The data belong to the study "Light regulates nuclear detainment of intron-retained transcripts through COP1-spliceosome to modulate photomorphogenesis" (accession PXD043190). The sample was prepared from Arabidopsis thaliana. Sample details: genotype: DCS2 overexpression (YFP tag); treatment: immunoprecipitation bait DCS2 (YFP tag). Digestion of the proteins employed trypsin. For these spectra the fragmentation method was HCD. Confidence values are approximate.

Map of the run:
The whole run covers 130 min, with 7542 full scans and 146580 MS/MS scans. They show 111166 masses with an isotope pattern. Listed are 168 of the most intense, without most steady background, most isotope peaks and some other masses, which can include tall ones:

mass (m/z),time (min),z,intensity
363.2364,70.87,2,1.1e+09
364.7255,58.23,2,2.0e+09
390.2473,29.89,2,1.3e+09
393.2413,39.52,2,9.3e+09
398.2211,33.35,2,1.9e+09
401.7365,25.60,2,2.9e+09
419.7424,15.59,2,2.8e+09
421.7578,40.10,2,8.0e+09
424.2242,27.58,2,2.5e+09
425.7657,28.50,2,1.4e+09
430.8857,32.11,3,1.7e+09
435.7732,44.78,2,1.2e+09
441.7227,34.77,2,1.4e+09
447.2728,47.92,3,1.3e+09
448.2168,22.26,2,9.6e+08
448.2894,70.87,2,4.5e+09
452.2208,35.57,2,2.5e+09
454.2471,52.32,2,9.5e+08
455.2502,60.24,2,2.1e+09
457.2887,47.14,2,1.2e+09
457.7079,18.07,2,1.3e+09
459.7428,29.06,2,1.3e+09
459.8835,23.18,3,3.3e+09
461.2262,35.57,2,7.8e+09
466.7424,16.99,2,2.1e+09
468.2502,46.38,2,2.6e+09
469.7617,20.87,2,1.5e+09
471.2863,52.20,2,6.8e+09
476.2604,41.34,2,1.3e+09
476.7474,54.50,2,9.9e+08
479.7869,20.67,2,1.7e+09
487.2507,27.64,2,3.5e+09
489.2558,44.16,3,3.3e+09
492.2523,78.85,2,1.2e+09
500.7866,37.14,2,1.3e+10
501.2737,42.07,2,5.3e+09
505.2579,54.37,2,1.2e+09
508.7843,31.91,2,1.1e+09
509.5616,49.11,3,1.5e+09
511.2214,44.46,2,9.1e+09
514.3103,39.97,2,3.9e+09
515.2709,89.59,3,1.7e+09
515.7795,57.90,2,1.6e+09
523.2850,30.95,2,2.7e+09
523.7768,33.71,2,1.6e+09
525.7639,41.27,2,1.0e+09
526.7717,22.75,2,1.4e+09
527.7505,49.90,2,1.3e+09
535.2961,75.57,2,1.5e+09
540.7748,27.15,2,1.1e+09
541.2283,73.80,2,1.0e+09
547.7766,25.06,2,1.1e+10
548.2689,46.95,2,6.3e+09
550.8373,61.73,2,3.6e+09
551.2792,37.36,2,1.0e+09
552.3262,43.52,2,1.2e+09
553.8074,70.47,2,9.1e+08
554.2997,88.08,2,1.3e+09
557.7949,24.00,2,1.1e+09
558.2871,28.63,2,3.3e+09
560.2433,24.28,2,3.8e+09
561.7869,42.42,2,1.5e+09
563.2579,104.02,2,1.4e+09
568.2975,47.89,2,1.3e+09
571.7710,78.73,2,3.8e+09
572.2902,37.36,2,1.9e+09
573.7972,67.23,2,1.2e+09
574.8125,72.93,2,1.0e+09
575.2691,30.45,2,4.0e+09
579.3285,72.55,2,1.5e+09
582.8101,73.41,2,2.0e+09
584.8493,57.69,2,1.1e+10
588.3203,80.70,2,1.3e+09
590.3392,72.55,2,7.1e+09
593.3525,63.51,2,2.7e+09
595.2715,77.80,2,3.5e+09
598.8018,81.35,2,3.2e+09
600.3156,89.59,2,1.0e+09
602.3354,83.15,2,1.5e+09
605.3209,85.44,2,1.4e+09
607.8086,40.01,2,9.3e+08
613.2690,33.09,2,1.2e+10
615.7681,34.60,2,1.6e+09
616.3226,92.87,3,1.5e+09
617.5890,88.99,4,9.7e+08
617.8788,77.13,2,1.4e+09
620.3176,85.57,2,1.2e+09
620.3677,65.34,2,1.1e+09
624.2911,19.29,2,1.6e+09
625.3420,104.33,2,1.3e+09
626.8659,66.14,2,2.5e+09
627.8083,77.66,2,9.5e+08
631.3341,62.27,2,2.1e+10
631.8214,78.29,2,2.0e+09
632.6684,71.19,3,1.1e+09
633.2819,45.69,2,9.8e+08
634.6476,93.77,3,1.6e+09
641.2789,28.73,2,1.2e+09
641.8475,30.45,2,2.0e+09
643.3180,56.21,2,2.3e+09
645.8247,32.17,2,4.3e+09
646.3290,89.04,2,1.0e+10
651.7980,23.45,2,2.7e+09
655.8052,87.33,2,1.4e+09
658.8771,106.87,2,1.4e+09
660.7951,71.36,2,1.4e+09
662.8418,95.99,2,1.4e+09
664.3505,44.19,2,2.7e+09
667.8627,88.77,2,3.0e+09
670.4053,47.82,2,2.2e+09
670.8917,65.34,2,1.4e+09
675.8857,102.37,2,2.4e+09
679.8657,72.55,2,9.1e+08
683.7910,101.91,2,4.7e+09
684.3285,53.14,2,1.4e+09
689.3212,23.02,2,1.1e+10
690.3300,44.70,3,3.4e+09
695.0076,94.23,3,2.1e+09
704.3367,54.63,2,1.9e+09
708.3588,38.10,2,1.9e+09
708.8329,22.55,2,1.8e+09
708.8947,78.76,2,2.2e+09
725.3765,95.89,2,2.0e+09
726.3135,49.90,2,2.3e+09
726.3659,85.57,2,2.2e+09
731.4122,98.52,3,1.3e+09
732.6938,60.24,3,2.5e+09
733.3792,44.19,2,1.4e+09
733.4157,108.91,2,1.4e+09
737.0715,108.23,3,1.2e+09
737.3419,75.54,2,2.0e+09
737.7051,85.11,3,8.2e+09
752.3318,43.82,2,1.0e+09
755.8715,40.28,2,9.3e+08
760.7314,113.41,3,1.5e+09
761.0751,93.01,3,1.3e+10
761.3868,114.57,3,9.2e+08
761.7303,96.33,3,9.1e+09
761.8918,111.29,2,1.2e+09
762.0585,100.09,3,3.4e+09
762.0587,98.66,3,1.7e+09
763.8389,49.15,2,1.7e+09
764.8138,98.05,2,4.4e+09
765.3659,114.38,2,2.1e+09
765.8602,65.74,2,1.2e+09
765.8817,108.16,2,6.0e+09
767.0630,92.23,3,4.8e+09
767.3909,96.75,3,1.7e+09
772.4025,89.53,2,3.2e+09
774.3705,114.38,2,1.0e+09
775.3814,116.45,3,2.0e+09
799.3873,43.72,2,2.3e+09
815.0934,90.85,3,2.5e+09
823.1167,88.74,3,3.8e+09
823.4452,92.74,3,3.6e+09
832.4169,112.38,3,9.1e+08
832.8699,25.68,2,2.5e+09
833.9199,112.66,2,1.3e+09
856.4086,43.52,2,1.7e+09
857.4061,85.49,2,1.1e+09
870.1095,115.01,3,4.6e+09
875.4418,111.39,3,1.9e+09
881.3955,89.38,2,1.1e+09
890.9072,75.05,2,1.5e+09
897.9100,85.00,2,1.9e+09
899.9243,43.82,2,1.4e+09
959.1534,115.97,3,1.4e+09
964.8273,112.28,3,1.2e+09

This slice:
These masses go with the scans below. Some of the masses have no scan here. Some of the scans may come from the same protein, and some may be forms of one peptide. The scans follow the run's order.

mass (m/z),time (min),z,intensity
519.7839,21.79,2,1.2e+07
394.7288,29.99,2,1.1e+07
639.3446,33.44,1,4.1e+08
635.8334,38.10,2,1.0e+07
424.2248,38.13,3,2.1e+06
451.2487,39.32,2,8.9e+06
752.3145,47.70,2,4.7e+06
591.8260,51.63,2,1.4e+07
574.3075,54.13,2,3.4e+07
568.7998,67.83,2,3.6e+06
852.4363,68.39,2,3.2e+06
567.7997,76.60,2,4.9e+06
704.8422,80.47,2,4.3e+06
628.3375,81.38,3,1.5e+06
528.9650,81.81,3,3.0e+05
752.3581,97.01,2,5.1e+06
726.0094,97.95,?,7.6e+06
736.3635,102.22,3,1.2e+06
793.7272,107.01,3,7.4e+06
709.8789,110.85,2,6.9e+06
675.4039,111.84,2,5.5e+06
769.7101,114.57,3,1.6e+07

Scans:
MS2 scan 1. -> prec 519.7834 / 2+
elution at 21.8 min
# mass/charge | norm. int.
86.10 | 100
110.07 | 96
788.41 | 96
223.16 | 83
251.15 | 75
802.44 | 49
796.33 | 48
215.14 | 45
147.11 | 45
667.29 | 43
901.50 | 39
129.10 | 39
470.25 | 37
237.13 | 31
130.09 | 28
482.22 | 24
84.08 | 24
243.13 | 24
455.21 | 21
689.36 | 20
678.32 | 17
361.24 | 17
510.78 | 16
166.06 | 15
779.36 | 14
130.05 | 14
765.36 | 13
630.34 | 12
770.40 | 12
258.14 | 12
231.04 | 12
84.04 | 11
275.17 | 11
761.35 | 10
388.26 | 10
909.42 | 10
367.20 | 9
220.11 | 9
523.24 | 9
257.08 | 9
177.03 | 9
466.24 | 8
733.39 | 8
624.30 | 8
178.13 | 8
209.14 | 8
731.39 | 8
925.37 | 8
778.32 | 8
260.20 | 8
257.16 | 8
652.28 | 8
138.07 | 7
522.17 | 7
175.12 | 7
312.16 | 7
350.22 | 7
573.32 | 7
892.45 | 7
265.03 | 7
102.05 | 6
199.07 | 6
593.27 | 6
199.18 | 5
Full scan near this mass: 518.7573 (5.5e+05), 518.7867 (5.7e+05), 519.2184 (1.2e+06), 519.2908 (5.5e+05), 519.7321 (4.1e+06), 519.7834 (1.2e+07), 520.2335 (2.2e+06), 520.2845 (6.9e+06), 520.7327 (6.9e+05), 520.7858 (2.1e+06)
Possible identities:
1) HLGTGPDTLK, probability 99%
Peak labels: 147.11 is y1+; 260.20 is y2+; 361.24 is y3+; 573.32 is y5+; 630.34 is y6+; 731.39 is y7+; 788.41 is y8+; 901.50 is y9+; 251.15 is b2+; 466.24 is b5+; 678.32 is b7+; 779.36 is b8+; 892.45 is b9+; 129.10 is y1-H2O+; 130.09 is y1-NH3+; 770.40 is y8-H2O+; 761.35 is b8-H2O+; 223.16 is a2+; 510.78 is prec-H2O++; 215.14 is internal TL; 84.08 is Imm-K-NH3; 86.10 is Imm-L/I; 110.07 is Imm-H

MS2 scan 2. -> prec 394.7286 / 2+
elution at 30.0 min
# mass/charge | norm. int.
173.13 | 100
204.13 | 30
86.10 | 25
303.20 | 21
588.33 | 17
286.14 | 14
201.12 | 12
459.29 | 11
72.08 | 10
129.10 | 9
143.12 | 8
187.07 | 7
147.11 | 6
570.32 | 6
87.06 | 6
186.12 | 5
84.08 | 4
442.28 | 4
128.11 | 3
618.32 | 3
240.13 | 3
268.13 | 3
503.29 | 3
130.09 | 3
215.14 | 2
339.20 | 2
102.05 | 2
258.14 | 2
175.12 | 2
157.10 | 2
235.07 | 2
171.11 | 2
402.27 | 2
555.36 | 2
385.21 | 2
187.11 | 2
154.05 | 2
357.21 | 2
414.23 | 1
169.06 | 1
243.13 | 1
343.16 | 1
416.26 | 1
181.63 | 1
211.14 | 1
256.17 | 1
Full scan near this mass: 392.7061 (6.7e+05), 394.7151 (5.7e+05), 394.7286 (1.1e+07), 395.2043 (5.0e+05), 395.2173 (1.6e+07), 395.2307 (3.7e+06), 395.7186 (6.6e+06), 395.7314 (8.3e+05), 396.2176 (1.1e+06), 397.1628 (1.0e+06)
Possible identities:
1) SLEGVVGK, probability 99%
Peak labels: 147.11 is y1+; 204.13 is y2+; 303.20 is y3+; 402.27 is y4+; 459.29 is y5+; 588.33 is y6+; 201.12 is b2+; 129.10 is y1-H2O+; 130.09 is y1-NH3+; 186.12 is y2-H2O+; 187.11 is y2-NH3+; 570.32 is y6-H2O+; 173.13 is a2+; 157.10 is internal GV; 169.06 is internal EG-H2O; 187.07 is internal EG; 215.14 is internal LE-CO; 243.13 is internal LE; 256.17 is internal GVV; 268.13 is internal EGV-H2O; 286.14 is internal EGV; 385.21 is internal EGVV; 72.08 is Imm-V; 84.08 is Imm-K-NH3; 86.10 is Imm-L/I; 102.05 is Imm-E

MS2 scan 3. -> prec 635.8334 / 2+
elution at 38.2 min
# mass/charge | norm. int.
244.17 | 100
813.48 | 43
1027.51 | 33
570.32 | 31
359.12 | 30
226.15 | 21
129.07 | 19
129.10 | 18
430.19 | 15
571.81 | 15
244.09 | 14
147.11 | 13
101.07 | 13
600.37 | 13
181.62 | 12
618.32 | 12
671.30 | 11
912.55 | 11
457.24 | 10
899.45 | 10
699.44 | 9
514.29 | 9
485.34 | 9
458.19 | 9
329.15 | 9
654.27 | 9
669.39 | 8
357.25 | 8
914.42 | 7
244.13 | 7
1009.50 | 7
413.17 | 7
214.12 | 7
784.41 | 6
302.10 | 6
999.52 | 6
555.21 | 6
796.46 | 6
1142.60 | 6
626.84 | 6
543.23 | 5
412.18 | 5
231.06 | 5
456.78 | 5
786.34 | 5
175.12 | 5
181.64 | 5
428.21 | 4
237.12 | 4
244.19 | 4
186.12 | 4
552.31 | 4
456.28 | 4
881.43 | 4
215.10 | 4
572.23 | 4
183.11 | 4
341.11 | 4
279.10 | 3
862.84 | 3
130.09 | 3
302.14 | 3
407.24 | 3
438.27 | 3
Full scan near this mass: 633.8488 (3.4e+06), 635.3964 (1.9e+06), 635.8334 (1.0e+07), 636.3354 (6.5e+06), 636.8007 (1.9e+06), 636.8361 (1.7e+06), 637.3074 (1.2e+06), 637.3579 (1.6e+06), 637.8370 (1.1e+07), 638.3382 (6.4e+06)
Possible identities:
1) GADDVNVDKIPK, probability 99%
Peak labels: 147.11 is y1+; 244.17 is y2+; 357.25 is y3+; 485.34 is y4+; 600.37 is y5+; 699.44 is y6+; 813.48 is y7+; 407.24 is y7++; 912.55 is y8+; 456.78 is y8++; 514.29 is y9++; 1142.60 is y10+; 571.81 is y10++; 129.07 is b2+; 244.09 is b3+; 359.12 is b4+; 458.19 is b5+; 572.23 is b6+; 671.30 is b7+; 914.42 is b9+; 1027.51 is b10+; 129.10 is y1-H2O+; 130.09 is y1-NH3+; 226.15 is y2-H2O+; 796.46 is y7-NH3+; 341.11 is b4-H2O+; 555.21 is b6-NH3+; 654.27 is b7-NH3+; 1009.50 is b10-H2O+; 101.07 is a2+; 430.19 is a5+; 626.84 is prec-H2O++; 186.12 is internal VN-CO; 214.12 is internal VN; 215.10 is internal DV; 231.06 is internal DD; 302.10 is internal ADD; 329.15 is internal DVN; 428.21 is internal DVNV; 456.28 is internal VDKI; 457.24 is internal NVDK

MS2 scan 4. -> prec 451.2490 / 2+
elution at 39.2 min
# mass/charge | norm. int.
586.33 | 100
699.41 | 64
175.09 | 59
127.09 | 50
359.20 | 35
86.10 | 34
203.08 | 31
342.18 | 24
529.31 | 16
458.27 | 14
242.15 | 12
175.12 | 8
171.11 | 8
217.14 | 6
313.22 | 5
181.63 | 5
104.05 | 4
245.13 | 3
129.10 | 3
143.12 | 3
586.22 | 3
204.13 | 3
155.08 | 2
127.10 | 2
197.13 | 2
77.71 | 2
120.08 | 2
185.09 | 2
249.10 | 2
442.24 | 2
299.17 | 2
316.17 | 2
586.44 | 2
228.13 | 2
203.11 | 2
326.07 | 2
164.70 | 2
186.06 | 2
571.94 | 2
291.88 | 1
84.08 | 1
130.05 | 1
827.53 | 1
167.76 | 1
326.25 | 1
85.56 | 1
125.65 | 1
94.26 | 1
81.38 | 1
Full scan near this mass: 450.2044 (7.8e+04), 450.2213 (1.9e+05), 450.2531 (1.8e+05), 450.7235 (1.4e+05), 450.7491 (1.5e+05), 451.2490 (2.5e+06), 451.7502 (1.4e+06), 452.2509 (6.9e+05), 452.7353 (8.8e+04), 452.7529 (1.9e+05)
Possible identities:
1) AMLGAVPSR, probability 99%
Peak labels: 175.12 is y1+; 359.20 is y3+; 458.27 is y4+; 529.31 is y5+; 586.33 is y6+; 699.41 is y7+; 203.08 is b2+; 316.17 is b3+; 245.13 is y2-NH3+; 342.18 is y3-NH3+; 175.09 is a2+; 442.24 is prec-H2O++; 143.12 is internal LG-CO; 171.11 is internal LG; 185.09 is internal PS; 197.13 is internal VP; 228.13 is internal GAV; 242.15 is internal LGA; 86.10 is Imm-L/I; 104.05 is Imm-M

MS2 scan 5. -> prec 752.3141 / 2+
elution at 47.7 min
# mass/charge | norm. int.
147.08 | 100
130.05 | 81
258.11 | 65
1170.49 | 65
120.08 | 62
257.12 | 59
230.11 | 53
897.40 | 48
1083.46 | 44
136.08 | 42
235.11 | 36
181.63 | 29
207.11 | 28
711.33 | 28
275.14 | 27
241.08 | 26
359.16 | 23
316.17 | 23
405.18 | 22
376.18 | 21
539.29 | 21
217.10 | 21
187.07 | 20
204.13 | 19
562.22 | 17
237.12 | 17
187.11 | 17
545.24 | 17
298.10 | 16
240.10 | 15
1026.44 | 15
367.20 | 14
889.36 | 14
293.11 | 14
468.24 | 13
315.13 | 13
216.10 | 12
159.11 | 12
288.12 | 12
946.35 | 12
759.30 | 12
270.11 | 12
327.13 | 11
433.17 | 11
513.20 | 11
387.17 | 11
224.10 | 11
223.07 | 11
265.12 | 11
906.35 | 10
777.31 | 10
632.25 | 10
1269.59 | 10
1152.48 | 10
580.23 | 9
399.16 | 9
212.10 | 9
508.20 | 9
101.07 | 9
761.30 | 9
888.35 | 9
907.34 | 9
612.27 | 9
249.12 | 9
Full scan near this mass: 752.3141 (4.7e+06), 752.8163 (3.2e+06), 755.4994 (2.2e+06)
Possible identities:
1) EGTYENTEGFTQQ, probability 99%
Peak labels: 147.08 is y1+; 275.14 is y2+; 376.18 is y3+; 187.07 is b2+; 288.12 is b3+; 580.23 is b5+; 130.05 is y1-NH3+; 257.12 is y2-H2O+; 258.11 is y2-NH3+; 359.16 is y3-NH3+; 270.11 is b3-H2O+; 433.17 is b4-H2O+; 562.22 is b5-H2O+; 777.31 is b7-H2O+; 906.35 is b8-H2O+; 907.34 is b8-NH3+; 508.20 is internal TYEN; 101.07 is Imm-Q; 120.08 is Imm-F; 136.08 is Imm-Y

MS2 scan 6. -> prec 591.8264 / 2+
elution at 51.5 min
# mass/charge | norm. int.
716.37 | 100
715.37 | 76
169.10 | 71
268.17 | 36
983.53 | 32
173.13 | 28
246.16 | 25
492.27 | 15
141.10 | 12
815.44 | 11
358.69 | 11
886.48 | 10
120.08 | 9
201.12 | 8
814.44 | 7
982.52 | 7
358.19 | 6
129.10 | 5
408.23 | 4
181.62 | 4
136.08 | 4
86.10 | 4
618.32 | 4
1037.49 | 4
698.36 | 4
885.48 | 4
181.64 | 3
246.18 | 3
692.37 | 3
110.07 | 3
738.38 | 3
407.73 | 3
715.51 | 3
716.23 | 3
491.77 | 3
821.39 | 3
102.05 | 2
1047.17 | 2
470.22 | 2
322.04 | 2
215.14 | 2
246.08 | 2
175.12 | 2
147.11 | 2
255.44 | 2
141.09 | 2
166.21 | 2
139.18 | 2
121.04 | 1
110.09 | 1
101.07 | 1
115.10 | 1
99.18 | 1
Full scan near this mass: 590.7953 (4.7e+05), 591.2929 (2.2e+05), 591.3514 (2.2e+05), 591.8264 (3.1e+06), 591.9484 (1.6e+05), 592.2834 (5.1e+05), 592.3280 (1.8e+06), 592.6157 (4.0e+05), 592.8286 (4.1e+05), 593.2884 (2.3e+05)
Possible identities:
1) TVPAVPTVGDAR, probability 99%
Peak labels: 175.12 is y1+; 246.16 is y2+; 618.32 is y6+; 715.37 is y7+; 358.19 is y7++; 814.44 is y8+; 407.73 is y8++; 885.48 is y9+; 982.52 is y10+; 491.77 is y10++; 201.12 is b2+; 173.13 is a2+; 268.17 is internal VPA; 470.22 is internal PTVGD

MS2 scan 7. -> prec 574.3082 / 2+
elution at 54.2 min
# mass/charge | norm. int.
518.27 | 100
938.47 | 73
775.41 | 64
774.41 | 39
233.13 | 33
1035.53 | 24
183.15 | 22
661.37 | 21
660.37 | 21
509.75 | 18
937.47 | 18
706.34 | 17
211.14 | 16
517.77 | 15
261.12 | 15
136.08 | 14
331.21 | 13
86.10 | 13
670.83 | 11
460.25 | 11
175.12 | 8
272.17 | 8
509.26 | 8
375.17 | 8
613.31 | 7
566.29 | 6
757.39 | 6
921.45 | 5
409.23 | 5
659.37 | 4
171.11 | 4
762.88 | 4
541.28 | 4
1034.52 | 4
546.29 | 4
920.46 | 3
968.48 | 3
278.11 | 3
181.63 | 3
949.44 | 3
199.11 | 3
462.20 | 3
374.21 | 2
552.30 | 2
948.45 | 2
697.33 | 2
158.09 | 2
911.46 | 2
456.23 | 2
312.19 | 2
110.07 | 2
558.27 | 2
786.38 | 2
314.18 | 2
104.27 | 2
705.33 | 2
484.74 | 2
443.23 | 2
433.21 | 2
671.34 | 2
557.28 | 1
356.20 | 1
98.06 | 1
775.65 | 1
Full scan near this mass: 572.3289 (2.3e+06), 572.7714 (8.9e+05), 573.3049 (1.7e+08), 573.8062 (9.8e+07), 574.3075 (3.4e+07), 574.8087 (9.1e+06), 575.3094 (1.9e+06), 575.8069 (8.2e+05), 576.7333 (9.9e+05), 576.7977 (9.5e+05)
Possible identities:
1) LPYNSIEGVR, probability 99%
Peak labels: 175.12 is y1+; 331.21 is y3+; 460.25 is y4+; 660.37 is y6+; 774.41 is y7+; 937.47 is y8+; 1034.52 is y9+; 517.77 is y9++; 211.14 is b2+; 374.21 is b3+; 158.09 is y1-NH3+; 314.18 is y3-NH3+; 443.23 is y4-NH3+; 757.39 is y7-NH3+; 356.20 is b3-H2O+; 671.34 is b6-NH3+; 183.15 is a2+; 375.17 is internal PYN; 462.20 is internal PYNS; 86.10 is Imm-L/I; 136.08 is Imm-Y

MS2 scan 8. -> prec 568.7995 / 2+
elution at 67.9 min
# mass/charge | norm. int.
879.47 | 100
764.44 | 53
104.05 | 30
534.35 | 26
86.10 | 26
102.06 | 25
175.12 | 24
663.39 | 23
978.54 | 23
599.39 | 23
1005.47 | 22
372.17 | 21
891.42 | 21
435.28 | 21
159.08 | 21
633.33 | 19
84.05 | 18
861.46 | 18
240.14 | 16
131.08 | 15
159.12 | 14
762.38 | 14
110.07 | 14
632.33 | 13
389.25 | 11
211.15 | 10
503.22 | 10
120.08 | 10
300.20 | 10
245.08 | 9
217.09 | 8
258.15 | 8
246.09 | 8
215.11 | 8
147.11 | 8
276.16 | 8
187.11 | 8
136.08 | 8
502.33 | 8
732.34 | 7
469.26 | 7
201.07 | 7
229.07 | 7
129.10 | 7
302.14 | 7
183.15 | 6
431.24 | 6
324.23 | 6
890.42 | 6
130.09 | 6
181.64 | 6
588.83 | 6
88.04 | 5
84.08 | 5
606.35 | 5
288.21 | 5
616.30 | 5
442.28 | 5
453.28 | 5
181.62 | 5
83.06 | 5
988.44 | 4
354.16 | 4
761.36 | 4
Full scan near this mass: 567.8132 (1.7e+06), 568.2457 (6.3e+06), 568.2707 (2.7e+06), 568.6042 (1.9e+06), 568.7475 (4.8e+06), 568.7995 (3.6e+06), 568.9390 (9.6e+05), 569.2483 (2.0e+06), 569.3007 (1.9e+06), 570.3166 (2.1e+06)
Possible identities:
1) ASVDTEVFLR, probability 99%
Peak labels: 175.12 is y1+; 288.21 is y2+; 435.28 is y3+; 534.35 is y4+; 663.39 is y5+; 764.44 is y6+; 879.47 is y7+; 978.54 is y8+; 159.08 is b2+; 258.15 is b3+; 861.46 is y7-H2O+; 431.24 is y7-H2O++; 240.14 is b3-H2O+; 131.08 is a2+; 159.12 is internal SV-CO; 187.11 is internal SV; 215.11 is internal VD; 217.09 is internal DT; 302.14 is internal SVD; 84.05 is Imm-E-H2O; 86.10 is Imm-L/I; 88.04 is Imm-D; 102.06 is Imm-E; 120.08 is Imm-F

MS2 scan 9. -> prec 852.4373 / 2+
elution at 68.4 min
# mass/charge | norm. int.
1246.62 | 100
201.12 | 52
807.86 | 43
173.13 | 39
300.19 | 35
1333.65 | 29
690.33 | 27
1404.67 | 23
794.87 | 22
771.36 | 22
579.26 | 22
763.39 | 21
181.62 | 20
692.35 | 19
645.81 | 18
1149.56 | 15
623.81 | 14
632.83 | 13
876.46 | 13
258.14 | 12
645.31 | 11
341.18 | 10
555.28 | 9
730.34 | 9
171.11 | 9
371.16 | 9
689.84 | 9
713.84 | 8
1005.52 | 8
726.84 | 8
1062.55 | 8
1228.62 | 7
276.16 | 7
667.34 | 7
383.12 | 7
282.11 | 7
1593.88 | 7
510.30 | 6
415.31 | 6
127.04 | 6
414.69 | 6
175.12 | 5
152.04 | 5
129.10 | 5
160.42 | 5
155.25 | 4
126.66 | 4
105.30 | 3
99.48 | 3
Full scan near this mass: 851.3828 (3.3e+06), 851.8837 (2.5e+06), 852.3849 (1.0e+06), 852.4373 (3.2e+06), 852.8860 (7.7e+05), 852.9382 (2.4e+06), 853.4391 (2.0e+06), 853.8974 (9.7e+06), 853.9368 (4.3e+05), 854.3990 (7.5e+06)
Possible identities:
1) SLVASPSGEIALSSEEK, probability 99%
Peak labels: 276.16 is y2+; 579.26 is y5+; 692.35 is y6+; 763.39 is y7+; 876.46 is y8+; 1005.52 is y9+; 1062.55 is y10+; 1149.56 is y11+; 1246.62 is y12+; 623.81 is y12++; 1333.65 is y13+; 667.34 is y13++; 1404.67 is y14+; 201.12 is b2+; 300.19 is b3+; 129.10 is y1-H2O+; 258.14 is y2-H2O+; 1228.62 is y12-H2O+; 173.13 is a2+; 171.11 is internal VA; 371.16 is internal PSGE; 555.28 is internal PSGEIA

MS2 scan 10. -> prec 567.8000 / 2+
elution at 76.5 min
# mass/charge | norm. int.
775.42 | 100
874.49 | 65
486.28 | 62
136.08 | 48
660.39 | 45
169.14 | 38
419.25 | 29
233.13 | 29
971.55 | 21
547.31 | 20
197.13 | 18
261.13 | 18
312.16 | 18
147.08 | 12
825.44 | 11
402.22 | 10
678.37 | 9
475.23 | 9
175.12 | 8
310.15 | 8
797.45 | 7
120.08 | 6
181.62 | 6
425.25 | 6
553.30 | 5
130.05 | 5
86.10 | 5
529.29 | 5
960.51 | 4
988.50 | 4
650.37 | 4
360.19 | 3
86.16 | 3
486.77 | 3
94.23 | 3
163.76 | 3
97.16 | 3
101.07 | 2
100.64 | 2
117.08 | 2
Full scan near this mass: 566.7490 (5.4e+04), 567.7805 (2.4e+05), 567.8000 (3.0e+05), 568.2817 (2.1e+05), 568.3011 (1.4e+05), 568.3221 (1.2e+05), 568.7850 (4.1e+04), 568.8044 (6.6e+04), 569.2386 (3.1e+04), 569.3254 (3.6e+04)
Possible identities:
1) YPVDIQPFR, probability 99%
Peak labels: 175.12 is y1+; 419.25 is y3+; 547.31 is y4+; 660.39 is y5+; 775.42 is y6+; 874.49 is y7+; 971.55 is y8+; 486.28 is y8++; 261.13 is b2+; 475.23 is b4+; 960.51 is b8+; 402.22 is y3-NH3+; 233.13 is a2+; 169.14 is internal PV-CO; 197.13 is internal PV; 312.16 is internal PVD; 425.25 is internal PVDI; 86.10 is Imm-L/I; 101.07 is Imm-Q; 120.08 is Imm-F; 136.08 is Imm-Y

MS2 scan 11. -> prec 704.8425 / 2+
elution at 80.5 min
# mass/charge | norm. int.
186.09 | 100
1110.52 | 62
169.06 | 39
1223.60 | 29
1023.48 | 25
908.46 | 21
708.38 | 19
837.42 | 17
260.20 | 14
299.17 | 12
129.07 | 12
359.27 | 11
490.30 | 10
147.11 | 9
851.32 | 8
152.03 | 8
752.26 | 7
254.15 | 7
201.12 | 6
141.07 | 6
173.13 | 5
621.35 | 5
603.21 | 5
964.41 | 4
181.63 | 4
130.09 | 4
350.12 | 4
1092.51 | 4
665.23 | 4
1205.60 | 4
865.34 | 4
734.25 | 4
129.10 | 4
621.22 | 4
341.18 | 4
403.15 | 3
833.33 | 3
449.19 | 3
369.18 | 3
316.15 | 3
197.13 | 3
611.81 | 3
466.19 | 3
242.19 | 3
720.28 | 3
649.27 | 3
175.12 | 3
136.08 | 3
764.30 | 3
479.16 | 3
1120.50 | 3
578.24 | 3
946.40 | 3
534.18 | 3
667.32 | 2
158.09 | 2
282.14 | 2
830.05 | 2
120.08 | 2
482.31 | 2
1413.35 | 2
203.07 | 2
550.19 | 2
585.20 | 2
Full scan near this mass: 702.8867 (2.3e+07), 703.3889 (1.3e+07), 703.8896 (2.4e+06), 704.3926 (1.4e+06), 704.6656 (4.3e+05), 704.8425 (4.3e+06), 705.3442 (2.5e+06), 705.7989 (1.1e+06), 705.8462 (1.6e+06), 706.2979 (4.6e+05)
Possible identities:
1) GQLSDAESMMVLK, probability 99%
Peak labels: 147.11 is y1+; 260.20 is y2+; 359.27 is y3+; 490.30 is y4+; 621.35 is y5+; 708.38 is y6+; 837.42 is y7+; 908.46 is y8+; 1023.48 is y9+; 1110.52 is y10+; 1223.60 is y11+; 186.09 is b2+; 299.17 is b3+; 129.10 is y1-H2O+; 130.09 is y1-NH3+; 242.19 is y2-H2O+; 1092.51 is y10-H2O+; 667.32 is y12-H2O++; 169.06 is b2-NH3+; 282.14 is b3-NH3+; 369.18 is b4-NH3+; 158.09 is a2+; 173.13 is internal LS-CO; 201.12 is internal LS; 203.07 is internal SD; 316.15 is internal LSD; 350.12 is internal SMM; 403.15 is internal SDAE; 449.19 is internal SMMV; 479.16 is internal ESMM

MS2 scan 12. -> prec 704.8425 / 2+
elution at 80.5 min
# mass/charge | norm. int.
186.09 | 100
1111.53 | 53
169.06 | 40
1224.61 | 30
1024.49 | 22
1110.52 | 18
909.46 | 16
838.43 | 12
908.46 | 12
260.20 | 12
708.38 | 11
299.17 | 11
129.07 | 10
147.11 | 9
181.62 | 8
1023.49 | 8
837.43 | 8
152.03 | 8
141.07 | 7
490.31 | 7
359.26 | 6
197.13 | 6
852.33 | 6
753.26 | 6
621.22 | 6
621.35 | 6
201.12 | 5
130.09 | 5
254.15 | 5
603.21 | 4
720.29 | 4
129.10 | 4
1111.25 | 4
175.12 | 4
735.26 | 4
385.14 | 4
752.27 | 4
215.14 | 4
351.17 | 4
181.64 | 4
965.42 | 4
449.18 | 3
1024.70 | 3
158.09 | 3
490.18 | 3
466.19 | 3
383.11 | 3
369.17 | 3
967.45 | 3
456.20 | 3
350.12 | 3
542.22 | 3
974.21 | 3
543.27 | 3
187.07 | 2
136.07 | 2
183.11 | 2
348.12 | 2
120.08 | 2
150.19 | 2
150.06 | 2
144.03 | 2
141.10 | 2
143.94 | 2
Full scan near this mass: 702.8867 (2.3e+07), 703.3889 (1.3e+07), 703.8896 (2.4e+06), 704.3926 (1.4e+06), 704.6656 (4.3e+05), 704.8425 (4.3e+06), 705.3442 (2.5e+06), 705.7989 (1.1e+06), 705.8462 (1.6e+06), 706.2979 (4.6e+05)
Same precursor as scan 11 and at about the same time. The peaks in common include scan 11's y3+, y4+, y5+, y6+, y7+, y8+, y9+ and y10+.
Possible identities:
1) GQLSDAESMMVLK, probability 99%
Peak labels: 147.11 is y1+; 260.20 is y2+; 359.26 is y3+; 490.31 is y4+; 621.35 is y5+; 708.38 is y6+; 837.43 is y7+; 908.46 is y8+; 1023.49 is y9+; 1110.52 is y10+; 186.09 is b2+; 299.17 is b3+; 129.10 is y1-H2O+; 130.09 is y1-NH3+; 169.06 is b2-NH3+; 369.17 is b4-NH3+; 158.09 is a2+; 187.07 is internal DA; 201.12 is internal LS; 348.12 is internal ESM; 350.12 is internal SMM

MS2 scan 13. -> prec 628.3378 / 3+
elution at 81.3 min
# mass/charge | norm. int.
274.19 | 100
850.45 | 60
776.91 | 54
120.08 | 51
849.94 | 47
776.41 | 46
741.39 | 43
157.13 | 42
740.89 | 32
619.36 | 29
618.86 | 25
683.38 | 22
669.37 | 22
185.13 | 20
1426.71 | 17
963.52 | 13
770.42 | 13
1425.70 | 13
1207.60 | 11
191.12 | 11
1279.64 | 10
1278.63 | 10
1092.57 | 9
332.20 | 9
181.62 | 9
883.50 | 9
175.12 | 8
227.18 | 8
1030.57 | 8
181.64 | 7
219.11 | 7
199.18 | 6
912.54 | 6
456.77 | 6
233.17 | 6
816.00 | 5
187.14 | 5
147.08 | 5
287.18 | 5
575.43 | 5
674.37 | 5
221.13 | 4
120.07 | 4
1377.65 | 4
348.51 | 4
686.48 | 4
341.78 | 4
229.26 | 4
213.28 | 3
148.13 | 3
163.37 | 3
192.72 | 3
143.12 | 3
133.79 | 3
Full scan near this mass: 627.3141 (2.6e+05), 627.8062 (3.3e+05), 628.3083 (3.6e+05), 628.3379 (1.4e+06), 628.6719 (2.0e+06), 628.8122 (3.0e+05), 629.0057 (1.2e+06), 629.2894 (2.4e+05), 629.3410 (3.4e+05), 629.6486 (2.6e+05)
Possible identities:
1) ALFADEPVVVARPEDVR, probability 90%
Peak labels: 175.12 is y1+; 274.19 is y2+; 618.86 is y11++; 740.89 is y13++; 776.41 is y14++; 849.94 is y15++; 185.13 is b2+; 332.20 is b3+; 683.38 is b13++; 674.37 is b13-H2O++; 157.13 is a2+; 191.12 is internal FA-CO; 219.11 is internal FA; 120.08 is Imm-F; 619.36 is y11++ isotope; 741.39 is y13++ isotope; 776.91 is y14++ isotope; 850.45 is y15++ isotope

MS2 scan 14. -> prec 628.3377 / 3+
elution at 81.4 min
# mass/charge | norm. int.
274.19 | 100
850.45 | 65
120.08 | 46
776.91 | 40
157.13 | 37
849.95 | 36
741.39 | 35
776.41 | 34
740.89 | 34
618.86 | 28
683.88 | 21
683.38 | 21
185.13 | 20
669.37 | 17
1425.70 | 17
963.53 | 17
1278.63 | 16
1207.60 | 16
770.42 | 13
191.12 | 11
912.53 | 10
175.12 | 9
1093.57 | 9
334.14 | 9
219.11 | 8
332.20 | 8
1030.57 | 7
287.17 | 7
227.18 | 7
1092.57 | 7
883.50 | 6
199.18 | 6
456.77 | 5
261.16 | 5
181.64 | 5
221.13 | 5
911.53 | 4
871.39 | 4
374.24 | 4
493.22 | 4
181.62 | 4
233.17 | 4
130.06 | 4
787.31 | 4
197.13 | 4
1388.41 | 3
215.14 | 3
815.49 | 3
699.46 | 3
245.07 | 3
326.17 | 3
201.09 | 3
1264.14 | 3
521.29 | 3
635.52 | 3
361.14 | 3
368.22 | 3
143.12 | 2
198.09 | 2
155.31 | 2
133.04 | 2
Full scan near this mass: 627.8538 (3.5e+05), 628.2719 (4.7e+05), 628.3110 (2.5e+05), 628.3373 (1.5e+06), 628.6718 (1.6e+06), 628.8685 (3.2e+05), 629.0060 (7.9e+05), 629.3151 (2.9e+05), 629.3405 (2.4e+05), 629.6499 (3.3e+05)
The same precursor as scan 13 and at about the same time. Recurring here: scan 13's b3+, b13++, y1+, y2+, y11++, y13++, y14++ and y15++.
Possible identities:
1) ALFADEPVVVARPEDVR, probability 90%
Peak labels: 175.12 is y1+; 274.19 is y2+; 618.86 is y11++; 740.89 is y13++; 776.41 is y14++; 849.95 is y15++; 185.13 is b2+; 332.20 is b3+; 683.38 is b13++; 157.13 is a2+; 191.12 is internal FA-CO; 197.13 is internal PV; 219.11 is internal FA; 233.17 is internal LF-CO; 245.07 is internal DE; 261.16 is internal LF; 326.17 is internal EPV; 334.14 is internal FAD; 120.08 is Imm-F; 683.88 is b13++ isotope; 741.39 is y13++ isotope; 776.91 is y14++ isotope; 850.45 is y15++ isotope

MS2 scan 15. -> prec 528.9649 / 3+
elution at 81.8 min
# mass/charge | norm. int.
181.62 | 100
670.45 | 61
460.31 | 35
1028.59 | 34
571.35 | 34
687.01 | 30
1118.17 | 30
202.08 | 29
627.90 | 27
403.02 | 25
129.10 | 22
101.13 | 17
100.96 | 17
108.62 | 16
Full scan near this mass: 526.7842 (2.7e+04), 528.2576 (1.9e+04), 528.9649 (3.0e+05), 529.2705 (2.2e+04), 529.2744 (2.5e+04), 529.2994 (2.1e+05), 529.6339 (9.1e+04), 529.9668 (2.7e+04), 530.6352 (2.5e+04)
Possible identities:
1) NSELIDKDPLTLVK, probability 90%
Peak labels: 460.31 is y4+; 670.45 is y6+; 1028.59 is y9+; 571.35 is y10++; 202.08 is b2+; 129.10 is y1-H2O+

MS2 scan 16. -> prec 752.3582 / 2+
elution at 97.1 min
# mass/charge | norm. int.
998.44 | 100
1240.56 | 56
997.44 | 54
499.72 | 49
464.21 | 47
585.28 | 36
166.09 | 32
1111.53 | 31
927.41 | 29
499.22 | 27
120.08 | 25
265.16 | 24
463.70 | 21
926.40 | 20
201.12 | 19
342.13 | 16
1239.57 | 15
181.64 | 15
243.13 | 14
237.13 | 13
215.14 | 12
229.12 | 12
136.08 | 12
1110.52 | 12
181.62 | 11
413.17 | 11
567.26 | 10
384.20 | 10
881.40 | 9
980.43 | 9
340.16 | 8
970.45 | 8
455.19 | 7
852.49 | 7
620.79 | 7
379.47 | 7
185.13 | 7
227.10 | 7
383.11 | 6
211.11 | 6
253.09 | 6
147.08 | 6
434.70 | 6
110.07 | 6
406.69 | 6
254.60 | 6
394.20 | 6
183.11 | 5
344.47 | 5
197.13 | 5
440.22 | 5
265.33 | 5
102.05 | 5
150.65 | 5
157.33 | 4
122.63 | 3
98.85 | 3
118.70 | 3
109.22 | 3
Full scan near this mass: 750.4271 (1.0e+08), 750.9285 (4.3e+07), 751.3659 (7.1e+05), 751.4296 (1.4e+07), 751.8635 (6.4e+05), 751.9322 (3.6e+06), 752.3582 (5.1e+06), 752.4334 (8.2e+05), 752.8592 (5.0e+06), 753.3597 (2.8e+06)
Possible identities:
1) VHFSNPEDAIEVF, probability 99%
Peak labels: 166.09 is y1+; 265.16 is y2+; 237.13 is b2+; 384.20 is b3+; 585.28 is b5+; 926.40 is b8+; 463.70 is b8++; 997.44 is b9+; 499.22 is b9++; 1110.52 is b10+; 1239.57 is b11+; 567.26 is b5-H2O+; 455.19 is b8-NH3++; 342.13 is internal PED; 413.17 is internal PEDA; 102.05 is Imm-E; 110.07 is Imm-H; 120.08 is Imm-F

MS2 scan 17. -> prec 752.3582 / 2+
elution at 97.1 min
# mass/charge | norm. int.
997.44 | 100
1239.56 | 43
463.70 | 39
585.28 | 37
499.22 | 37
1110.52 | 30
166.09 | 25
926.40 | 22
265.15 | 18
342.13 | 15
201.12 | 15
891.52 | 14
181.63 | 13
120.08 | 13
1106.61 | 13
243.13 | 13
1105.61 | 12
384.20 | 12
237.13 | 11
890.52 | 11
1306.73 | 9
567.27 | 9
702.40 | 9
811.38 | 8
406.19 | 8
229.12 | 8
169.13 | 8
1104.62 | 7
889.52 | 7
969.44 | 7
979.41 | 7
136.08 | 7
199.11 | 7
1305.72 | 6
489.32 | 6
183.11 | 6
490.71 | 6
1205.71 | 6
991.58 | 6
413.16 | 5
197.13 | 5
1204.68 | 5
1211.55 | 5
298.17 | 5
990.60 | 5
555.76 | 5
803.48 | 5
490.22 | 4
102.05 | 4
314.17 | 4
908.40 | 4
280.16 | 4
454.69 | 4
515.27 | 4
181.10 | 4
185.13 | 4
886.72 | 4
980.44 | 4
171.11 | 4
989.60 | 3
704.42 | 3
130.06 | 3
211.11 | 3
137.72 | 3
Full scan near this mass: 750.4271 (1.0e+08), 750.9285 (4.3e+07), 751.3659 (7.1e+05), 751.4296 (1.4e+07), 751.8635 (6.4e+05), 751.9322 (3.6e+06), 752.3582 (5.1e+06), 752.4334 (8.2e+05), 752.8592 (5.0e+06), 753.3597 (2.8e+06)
Same precursor as scan 16 and at about the same time. Recurring here: that scan's b8+, b8++, b9+, b9++, b10+, b11+, y1+ and y2+.
Possible identities:
1) VHFSNPEDAIEVF, probability 99%
Peak labels: 166.09 is y1+; 265.15 is y2+; 237.13 is b2+; 384.20 is b3+; 585.28 is b5+; 811.38 is b7+; 406.19 is b7++; 926.40 is b8+; 463.70 is b8++; 997.44 is b9+; 499.22 is b9++; 1110.52 is b10+; 555.76 is b10++; 1239.56 is b11+; 567.27 is b5-H2O+; 454.69 is b8-H2O++; 490.22 is b9-H2O++; 490.71 is b9-NH3++; 969.44 is a9+; 185.13 is internal AI; 201.12 is internal EV-CO; 211.11 is internal EV-H2O; 229.12 is internal EV; 243.13 is internal IE; 314.17 is internal AIE; 342.13 is internal PED; 413.16 is internal PEDA; 102.05 is Imm-E; 120.08 is Imm-F

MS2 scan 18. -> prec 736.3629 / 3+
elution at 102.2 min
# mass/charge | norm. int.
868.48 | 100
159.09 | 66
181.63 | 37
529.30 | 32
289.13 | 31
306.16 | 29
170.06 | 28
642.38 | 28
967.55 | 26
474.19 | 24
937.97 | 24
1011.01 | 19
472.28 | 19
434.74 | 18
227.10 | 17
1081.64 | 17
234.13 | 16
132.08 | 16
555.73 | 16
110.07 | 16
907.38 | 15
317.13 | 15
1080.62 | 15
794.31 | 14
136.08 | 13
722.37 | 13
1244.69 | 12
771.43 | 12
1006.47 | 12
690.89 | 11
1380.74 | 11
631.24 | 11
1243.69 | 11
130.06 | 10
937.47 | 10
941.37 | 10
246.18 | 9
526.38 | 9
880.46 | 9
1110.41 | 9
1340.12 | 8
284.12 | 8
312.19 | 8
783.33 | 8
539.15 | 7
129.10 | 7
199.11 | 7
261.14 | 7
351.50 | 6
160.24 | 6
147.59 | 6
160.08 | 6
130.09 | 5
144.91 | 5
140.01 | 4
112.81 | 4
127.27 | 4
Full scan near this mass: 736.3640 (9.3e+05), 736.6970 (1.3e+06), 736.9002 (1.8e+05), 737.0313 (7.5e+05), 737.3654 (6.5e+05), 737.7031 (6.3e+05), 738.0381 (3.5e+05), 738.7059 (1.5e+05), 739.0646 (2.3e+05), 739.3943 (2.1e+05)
Possible identities:
1) WFDTNYHYIVPELGPEVK, probability 99%
Peak labels: 246.18 is y2+; 472.28 is y4+; 529.30 is y5+; 642.38 is y6+; 771.43 is y7+; 868.48 is y8+; 434.74 is y8++; 967.55 is y9+; 1080.62 is y10+; 1243.69 is y11+; 1380.74 is y12+; 690.89 is y12++; 937.47 is y16++; 1011.01 is y17++; 129.10 is y1-H2O+; 130.09 is y1-NH3+; 474.19 is b7-NH3++; 555.73 is b8-NH3++; 306.16 is a2+; 199.11 is internal PE-CO; 227.10 is internal PE; 284.12 is internal GPE; 110.07 is Imm-H; 136.08 is Imm-Y; 159.09 is Imm-W; 1244.69 is y11+ isotope

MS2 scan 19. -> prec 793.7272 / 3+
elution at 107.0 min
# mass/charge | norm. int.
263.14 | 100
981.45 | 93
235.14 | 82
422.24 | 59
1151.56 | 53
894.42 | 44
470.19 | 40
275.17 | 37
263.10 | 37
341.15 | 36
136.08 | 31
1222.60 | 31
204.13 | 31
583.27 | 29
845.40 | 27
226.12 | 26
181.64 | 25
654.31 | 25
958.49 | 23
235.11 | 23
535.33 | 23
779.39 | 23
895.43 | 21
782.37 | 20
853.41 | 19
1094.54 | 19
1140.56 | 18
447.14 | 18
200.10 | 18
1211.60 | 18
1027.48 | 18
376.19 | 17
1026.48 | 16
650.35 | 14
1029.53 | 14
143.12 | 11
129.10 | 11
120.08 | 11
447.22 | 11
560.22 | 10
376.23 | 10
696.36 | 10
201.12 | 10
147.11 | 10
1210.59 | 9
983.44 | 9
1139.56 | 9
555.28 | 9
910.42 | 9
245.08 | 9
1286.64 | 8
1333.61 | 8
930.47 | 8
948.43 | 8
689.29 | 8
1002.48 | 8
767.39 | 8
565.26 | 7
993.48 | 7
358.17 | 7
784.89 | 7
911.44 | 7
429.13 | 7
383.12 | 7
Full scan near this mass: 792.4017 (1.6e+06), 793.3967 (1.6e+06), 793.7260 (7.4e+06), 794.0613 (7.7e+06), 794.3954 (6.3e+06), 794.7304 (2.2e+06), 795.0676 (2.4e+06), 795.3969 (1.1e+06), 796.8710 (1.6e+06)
Possible identities:
1) VYLPQDELAQAGLSDEDIFAGK, probability 99%
Peak labels: 147.11 is y1+; 204.13 is y2+; 275.17 is y3+; 422.24 is y4+; 535.33 is y5+; 650.35 is y6+; 779.39 is y7+; 894.42 is y8+; 981.45 is y9+; 1094.54 is y10+; 1151.56 is y11+; 1222.60 is y12+; 1002.48 is y19++; 1140.56 is y21++; 263.14 is b2+; 845.40 is b7+; 958.49 is b8+; 1029.53 is b9+; 129.10 is y1-H2O+; 993.48 is y19-H2O++; 1211.60 is b11-NH3+; 235.14 is a2+; 200.10 is internal AQ; 201.12 is internal LS; 226.12 is internal PQ; 245.08 is internal DE; 341.15 is internal PQD; 376.19 is internal DIF; 447.14 is internal SDED; 447.22 is internal DIFA; 470.19 is internal PQDE; 583.27 is internal PQDEL; 654.31 is internal PQDELA; 120.08 is Imm-F; 136.08 is Imm-Y

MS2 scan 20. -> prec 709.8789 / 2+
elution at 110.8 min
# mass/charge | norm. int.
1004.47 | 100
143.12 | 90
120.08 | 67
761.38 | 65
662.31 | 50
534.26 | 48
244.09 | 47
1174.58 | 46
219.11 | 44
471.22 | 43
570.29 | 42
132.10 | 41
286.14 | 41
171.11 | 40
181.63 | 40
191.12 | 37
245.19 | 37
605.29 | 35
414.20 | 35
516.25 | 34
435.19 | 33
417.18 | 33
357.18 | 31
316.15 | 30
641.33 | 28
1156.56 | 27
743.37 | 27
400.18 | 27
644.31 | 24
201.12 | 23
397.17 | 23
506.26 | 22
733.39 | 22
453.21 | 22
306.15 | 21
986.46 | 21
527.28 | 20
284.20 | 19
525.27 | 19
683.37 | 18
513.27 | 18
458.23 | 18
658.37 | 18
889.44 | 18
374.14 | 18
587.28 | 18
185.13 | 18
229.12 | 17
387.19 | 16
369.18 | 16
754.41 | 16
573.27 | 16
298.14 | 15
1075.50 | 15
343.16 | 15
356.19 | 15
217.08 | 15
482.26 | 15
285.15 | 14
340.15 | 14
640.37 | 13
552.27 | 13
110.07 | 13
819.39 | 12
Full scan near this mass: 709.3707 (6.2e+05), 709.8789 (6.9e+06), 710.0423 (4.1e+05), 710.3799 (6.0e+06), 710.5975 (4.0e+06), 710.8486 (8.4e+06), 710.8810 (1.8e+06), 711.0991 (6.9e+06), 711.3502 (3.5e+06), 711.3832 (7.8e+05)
Possible identities:
1) FASEVAGVQDLGIL, probability 99%
Peak labels: 132.10 is y1+; 245.19 is y2+; 658.37 is y6+; 219.11 is b2+; 306.15 is b3+; 435.19 is b4+; 534.26 is b5+; 605.29 is b6+; 662.31 is b7+; 761.38 is b8+; 889.44 is b9+; 1004.47 is b10+; 1174.58 is b12+; 284.20 is y3-H2O+; 640.37 is y6-H2O+; 417.18 is b4-H2O+; 516.25 is b5-H2O+; 587.28 is b6-H2O+; 644.31 is b7-H2O+; 743.37 is b8-H2O+; 986.46 is b10-H2O+; 1156.56 is b12-H2O+; 191.12 is a2+; 506.26 is a5+; 733.39 is a8+; 143.12 is internal VA-CO; 171.11 is internal VA; 201.12 is internal EV-CO; 217.08 is internal SE; 229.12 is internal EV; 244.09 is internal QD; 285.15 is internal GVQ; 286.14 is internal DLG; 298.14 is internal SEV-H2O; 316.15 is internal SEV; 356.19 is internal AGVQ; 357.18 is internal QDL; 387.19 is internal ASEV; 400.18 is internal GVQD; 414.20 is internal QDLG; 120.08 is Imm-F

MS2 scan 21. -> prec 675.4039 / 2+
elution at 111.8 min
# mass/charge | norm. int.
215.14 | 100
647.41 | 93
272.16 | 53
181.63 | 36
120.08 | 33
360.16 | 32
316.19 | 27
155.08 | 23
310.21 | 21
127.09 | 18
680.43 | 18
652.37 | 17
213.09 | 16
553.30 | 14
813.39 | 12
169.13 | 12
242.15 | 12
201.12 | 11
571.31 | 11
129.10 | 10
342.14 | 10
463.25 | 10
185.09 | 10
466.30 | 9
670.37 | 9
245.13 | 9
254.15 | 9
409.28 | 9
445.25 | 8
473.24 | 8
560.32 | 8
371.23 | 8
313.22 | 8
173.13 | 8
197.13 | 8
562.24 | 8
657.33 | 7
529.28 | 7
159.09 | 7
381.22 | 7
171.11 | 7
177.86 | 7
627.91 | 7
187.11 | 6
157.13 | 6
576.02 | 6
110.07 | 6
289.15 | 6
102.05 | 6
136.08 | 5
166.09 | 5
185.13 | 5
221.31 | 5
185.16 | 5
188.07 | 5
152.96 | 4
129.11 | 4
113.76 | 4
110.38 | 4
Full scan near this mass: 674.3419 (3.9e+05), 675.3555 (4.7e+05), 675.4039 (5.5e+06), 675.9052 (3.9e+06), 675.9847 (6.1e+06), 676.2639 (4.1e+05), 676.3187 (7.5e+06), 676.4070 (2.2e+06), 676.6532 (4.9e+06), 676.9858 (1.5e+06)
Possible identities:
1) ALGVETVPVLVGPV, probability 99%
Peak labels: 215.14 is y2+; 272.16 is y3+; 371.23 is y4+; 680.43 is y7+; 185.13 is b2+; 242.15 is b3+; 571.31 is b6+; 670.37 is b7+; 197.13 is y2-H2O+; 254.15 is y3-H2O+; 553.30 is b6-H2O+; 652.37 is b7-H2O+; 157.13 is a2+; 310.21 is internal PVL; 409.28 is internal VPVL; 466.30 is internal PVLVG; 102.05 is Imm-E

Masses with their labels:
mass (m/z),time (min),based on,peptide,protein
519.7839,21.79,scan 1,HLGTGPDTLK,EMB1467
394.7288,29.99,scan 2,SLEGVVGK,MS2
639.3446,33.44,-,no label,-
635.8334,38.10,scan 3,GADDVNVDKIPK,EMB1467
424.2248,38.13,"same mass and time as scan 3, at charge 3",GADDVNVDKIPK,EMB1467
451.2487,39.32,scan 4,AMLGAVPSR,MS2 (or a close relative)
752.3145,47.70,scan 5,EGTYENTEGFTQQ,EMB1467
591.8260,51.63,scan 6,TVPAVPTVGDAR,EMB1467
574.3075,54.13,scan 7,LPYNSIEGVR,EMB1467
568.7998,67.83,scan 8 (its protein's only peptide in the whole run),ASVDTEVFLR,O-fucosyltransferase family protein (A0A654ERU4) (rests on one peptide)
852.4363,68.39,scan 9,SLVASPSGEIALSSEEK,PSY1
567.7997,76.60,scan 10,YPVDIQPFR,PSY1
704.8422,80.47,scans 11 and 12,GQLSDAESMMVLK,EMB1467
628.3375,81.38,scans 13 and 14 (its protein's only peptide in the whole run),ALFADEPVVVARPEDVR,DER2.2 (rests on one peptide)
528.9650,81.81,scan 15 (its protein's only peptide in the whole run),NSELIDKDPLTLVK,At4g01037 (rests on one peptide)
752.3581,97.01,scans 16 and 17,VHFSNPEDAIEVF,EMB1467
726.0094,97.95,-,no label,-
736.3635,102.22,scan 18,WFDTNYHYIVPELGPEVK,MS2
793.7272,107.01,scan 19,VYLPQDELAQAGLSDEDIFAGK,PSY1
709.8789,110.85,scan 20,FASEVAGVQDLGIL,EMB1467
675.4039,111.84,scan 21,ALGVETVPVLVGPV,MS2
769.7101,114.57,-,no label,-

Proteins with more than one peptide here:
- Scans 1, 3, 5, 6, 7, 11, 12, 16, 17 and 20: 8 peptides of NADH dehydrogenase [ubiquinone] iron-sulfur protein 1, mitochondrial (EMB1467, Q9FGI6). These scans cover residues 65-77, 227-240, 385-397, 484-493, 585-596, 627-651 and 668-677 of its 748 residues.
- Scans 2, 4, 18 and 21: 4 peptides of 5-methyltetrahydropteroyltriglutamate--homocysteine methyltransferase 2 (MS2, Q9SRV5). These scans cover residues 73-81, 112-129, 146-159 and 312-319 of its 765 residues. 1 of the peptides could also come from a close relative.
- Scans 9, 10 and 19: 3 peptides of Phytoene synthase 1, chloroplastic (PSY1, P37271). These scans cover residues 72-88, 218-226 and 308-329 of its 422 residues.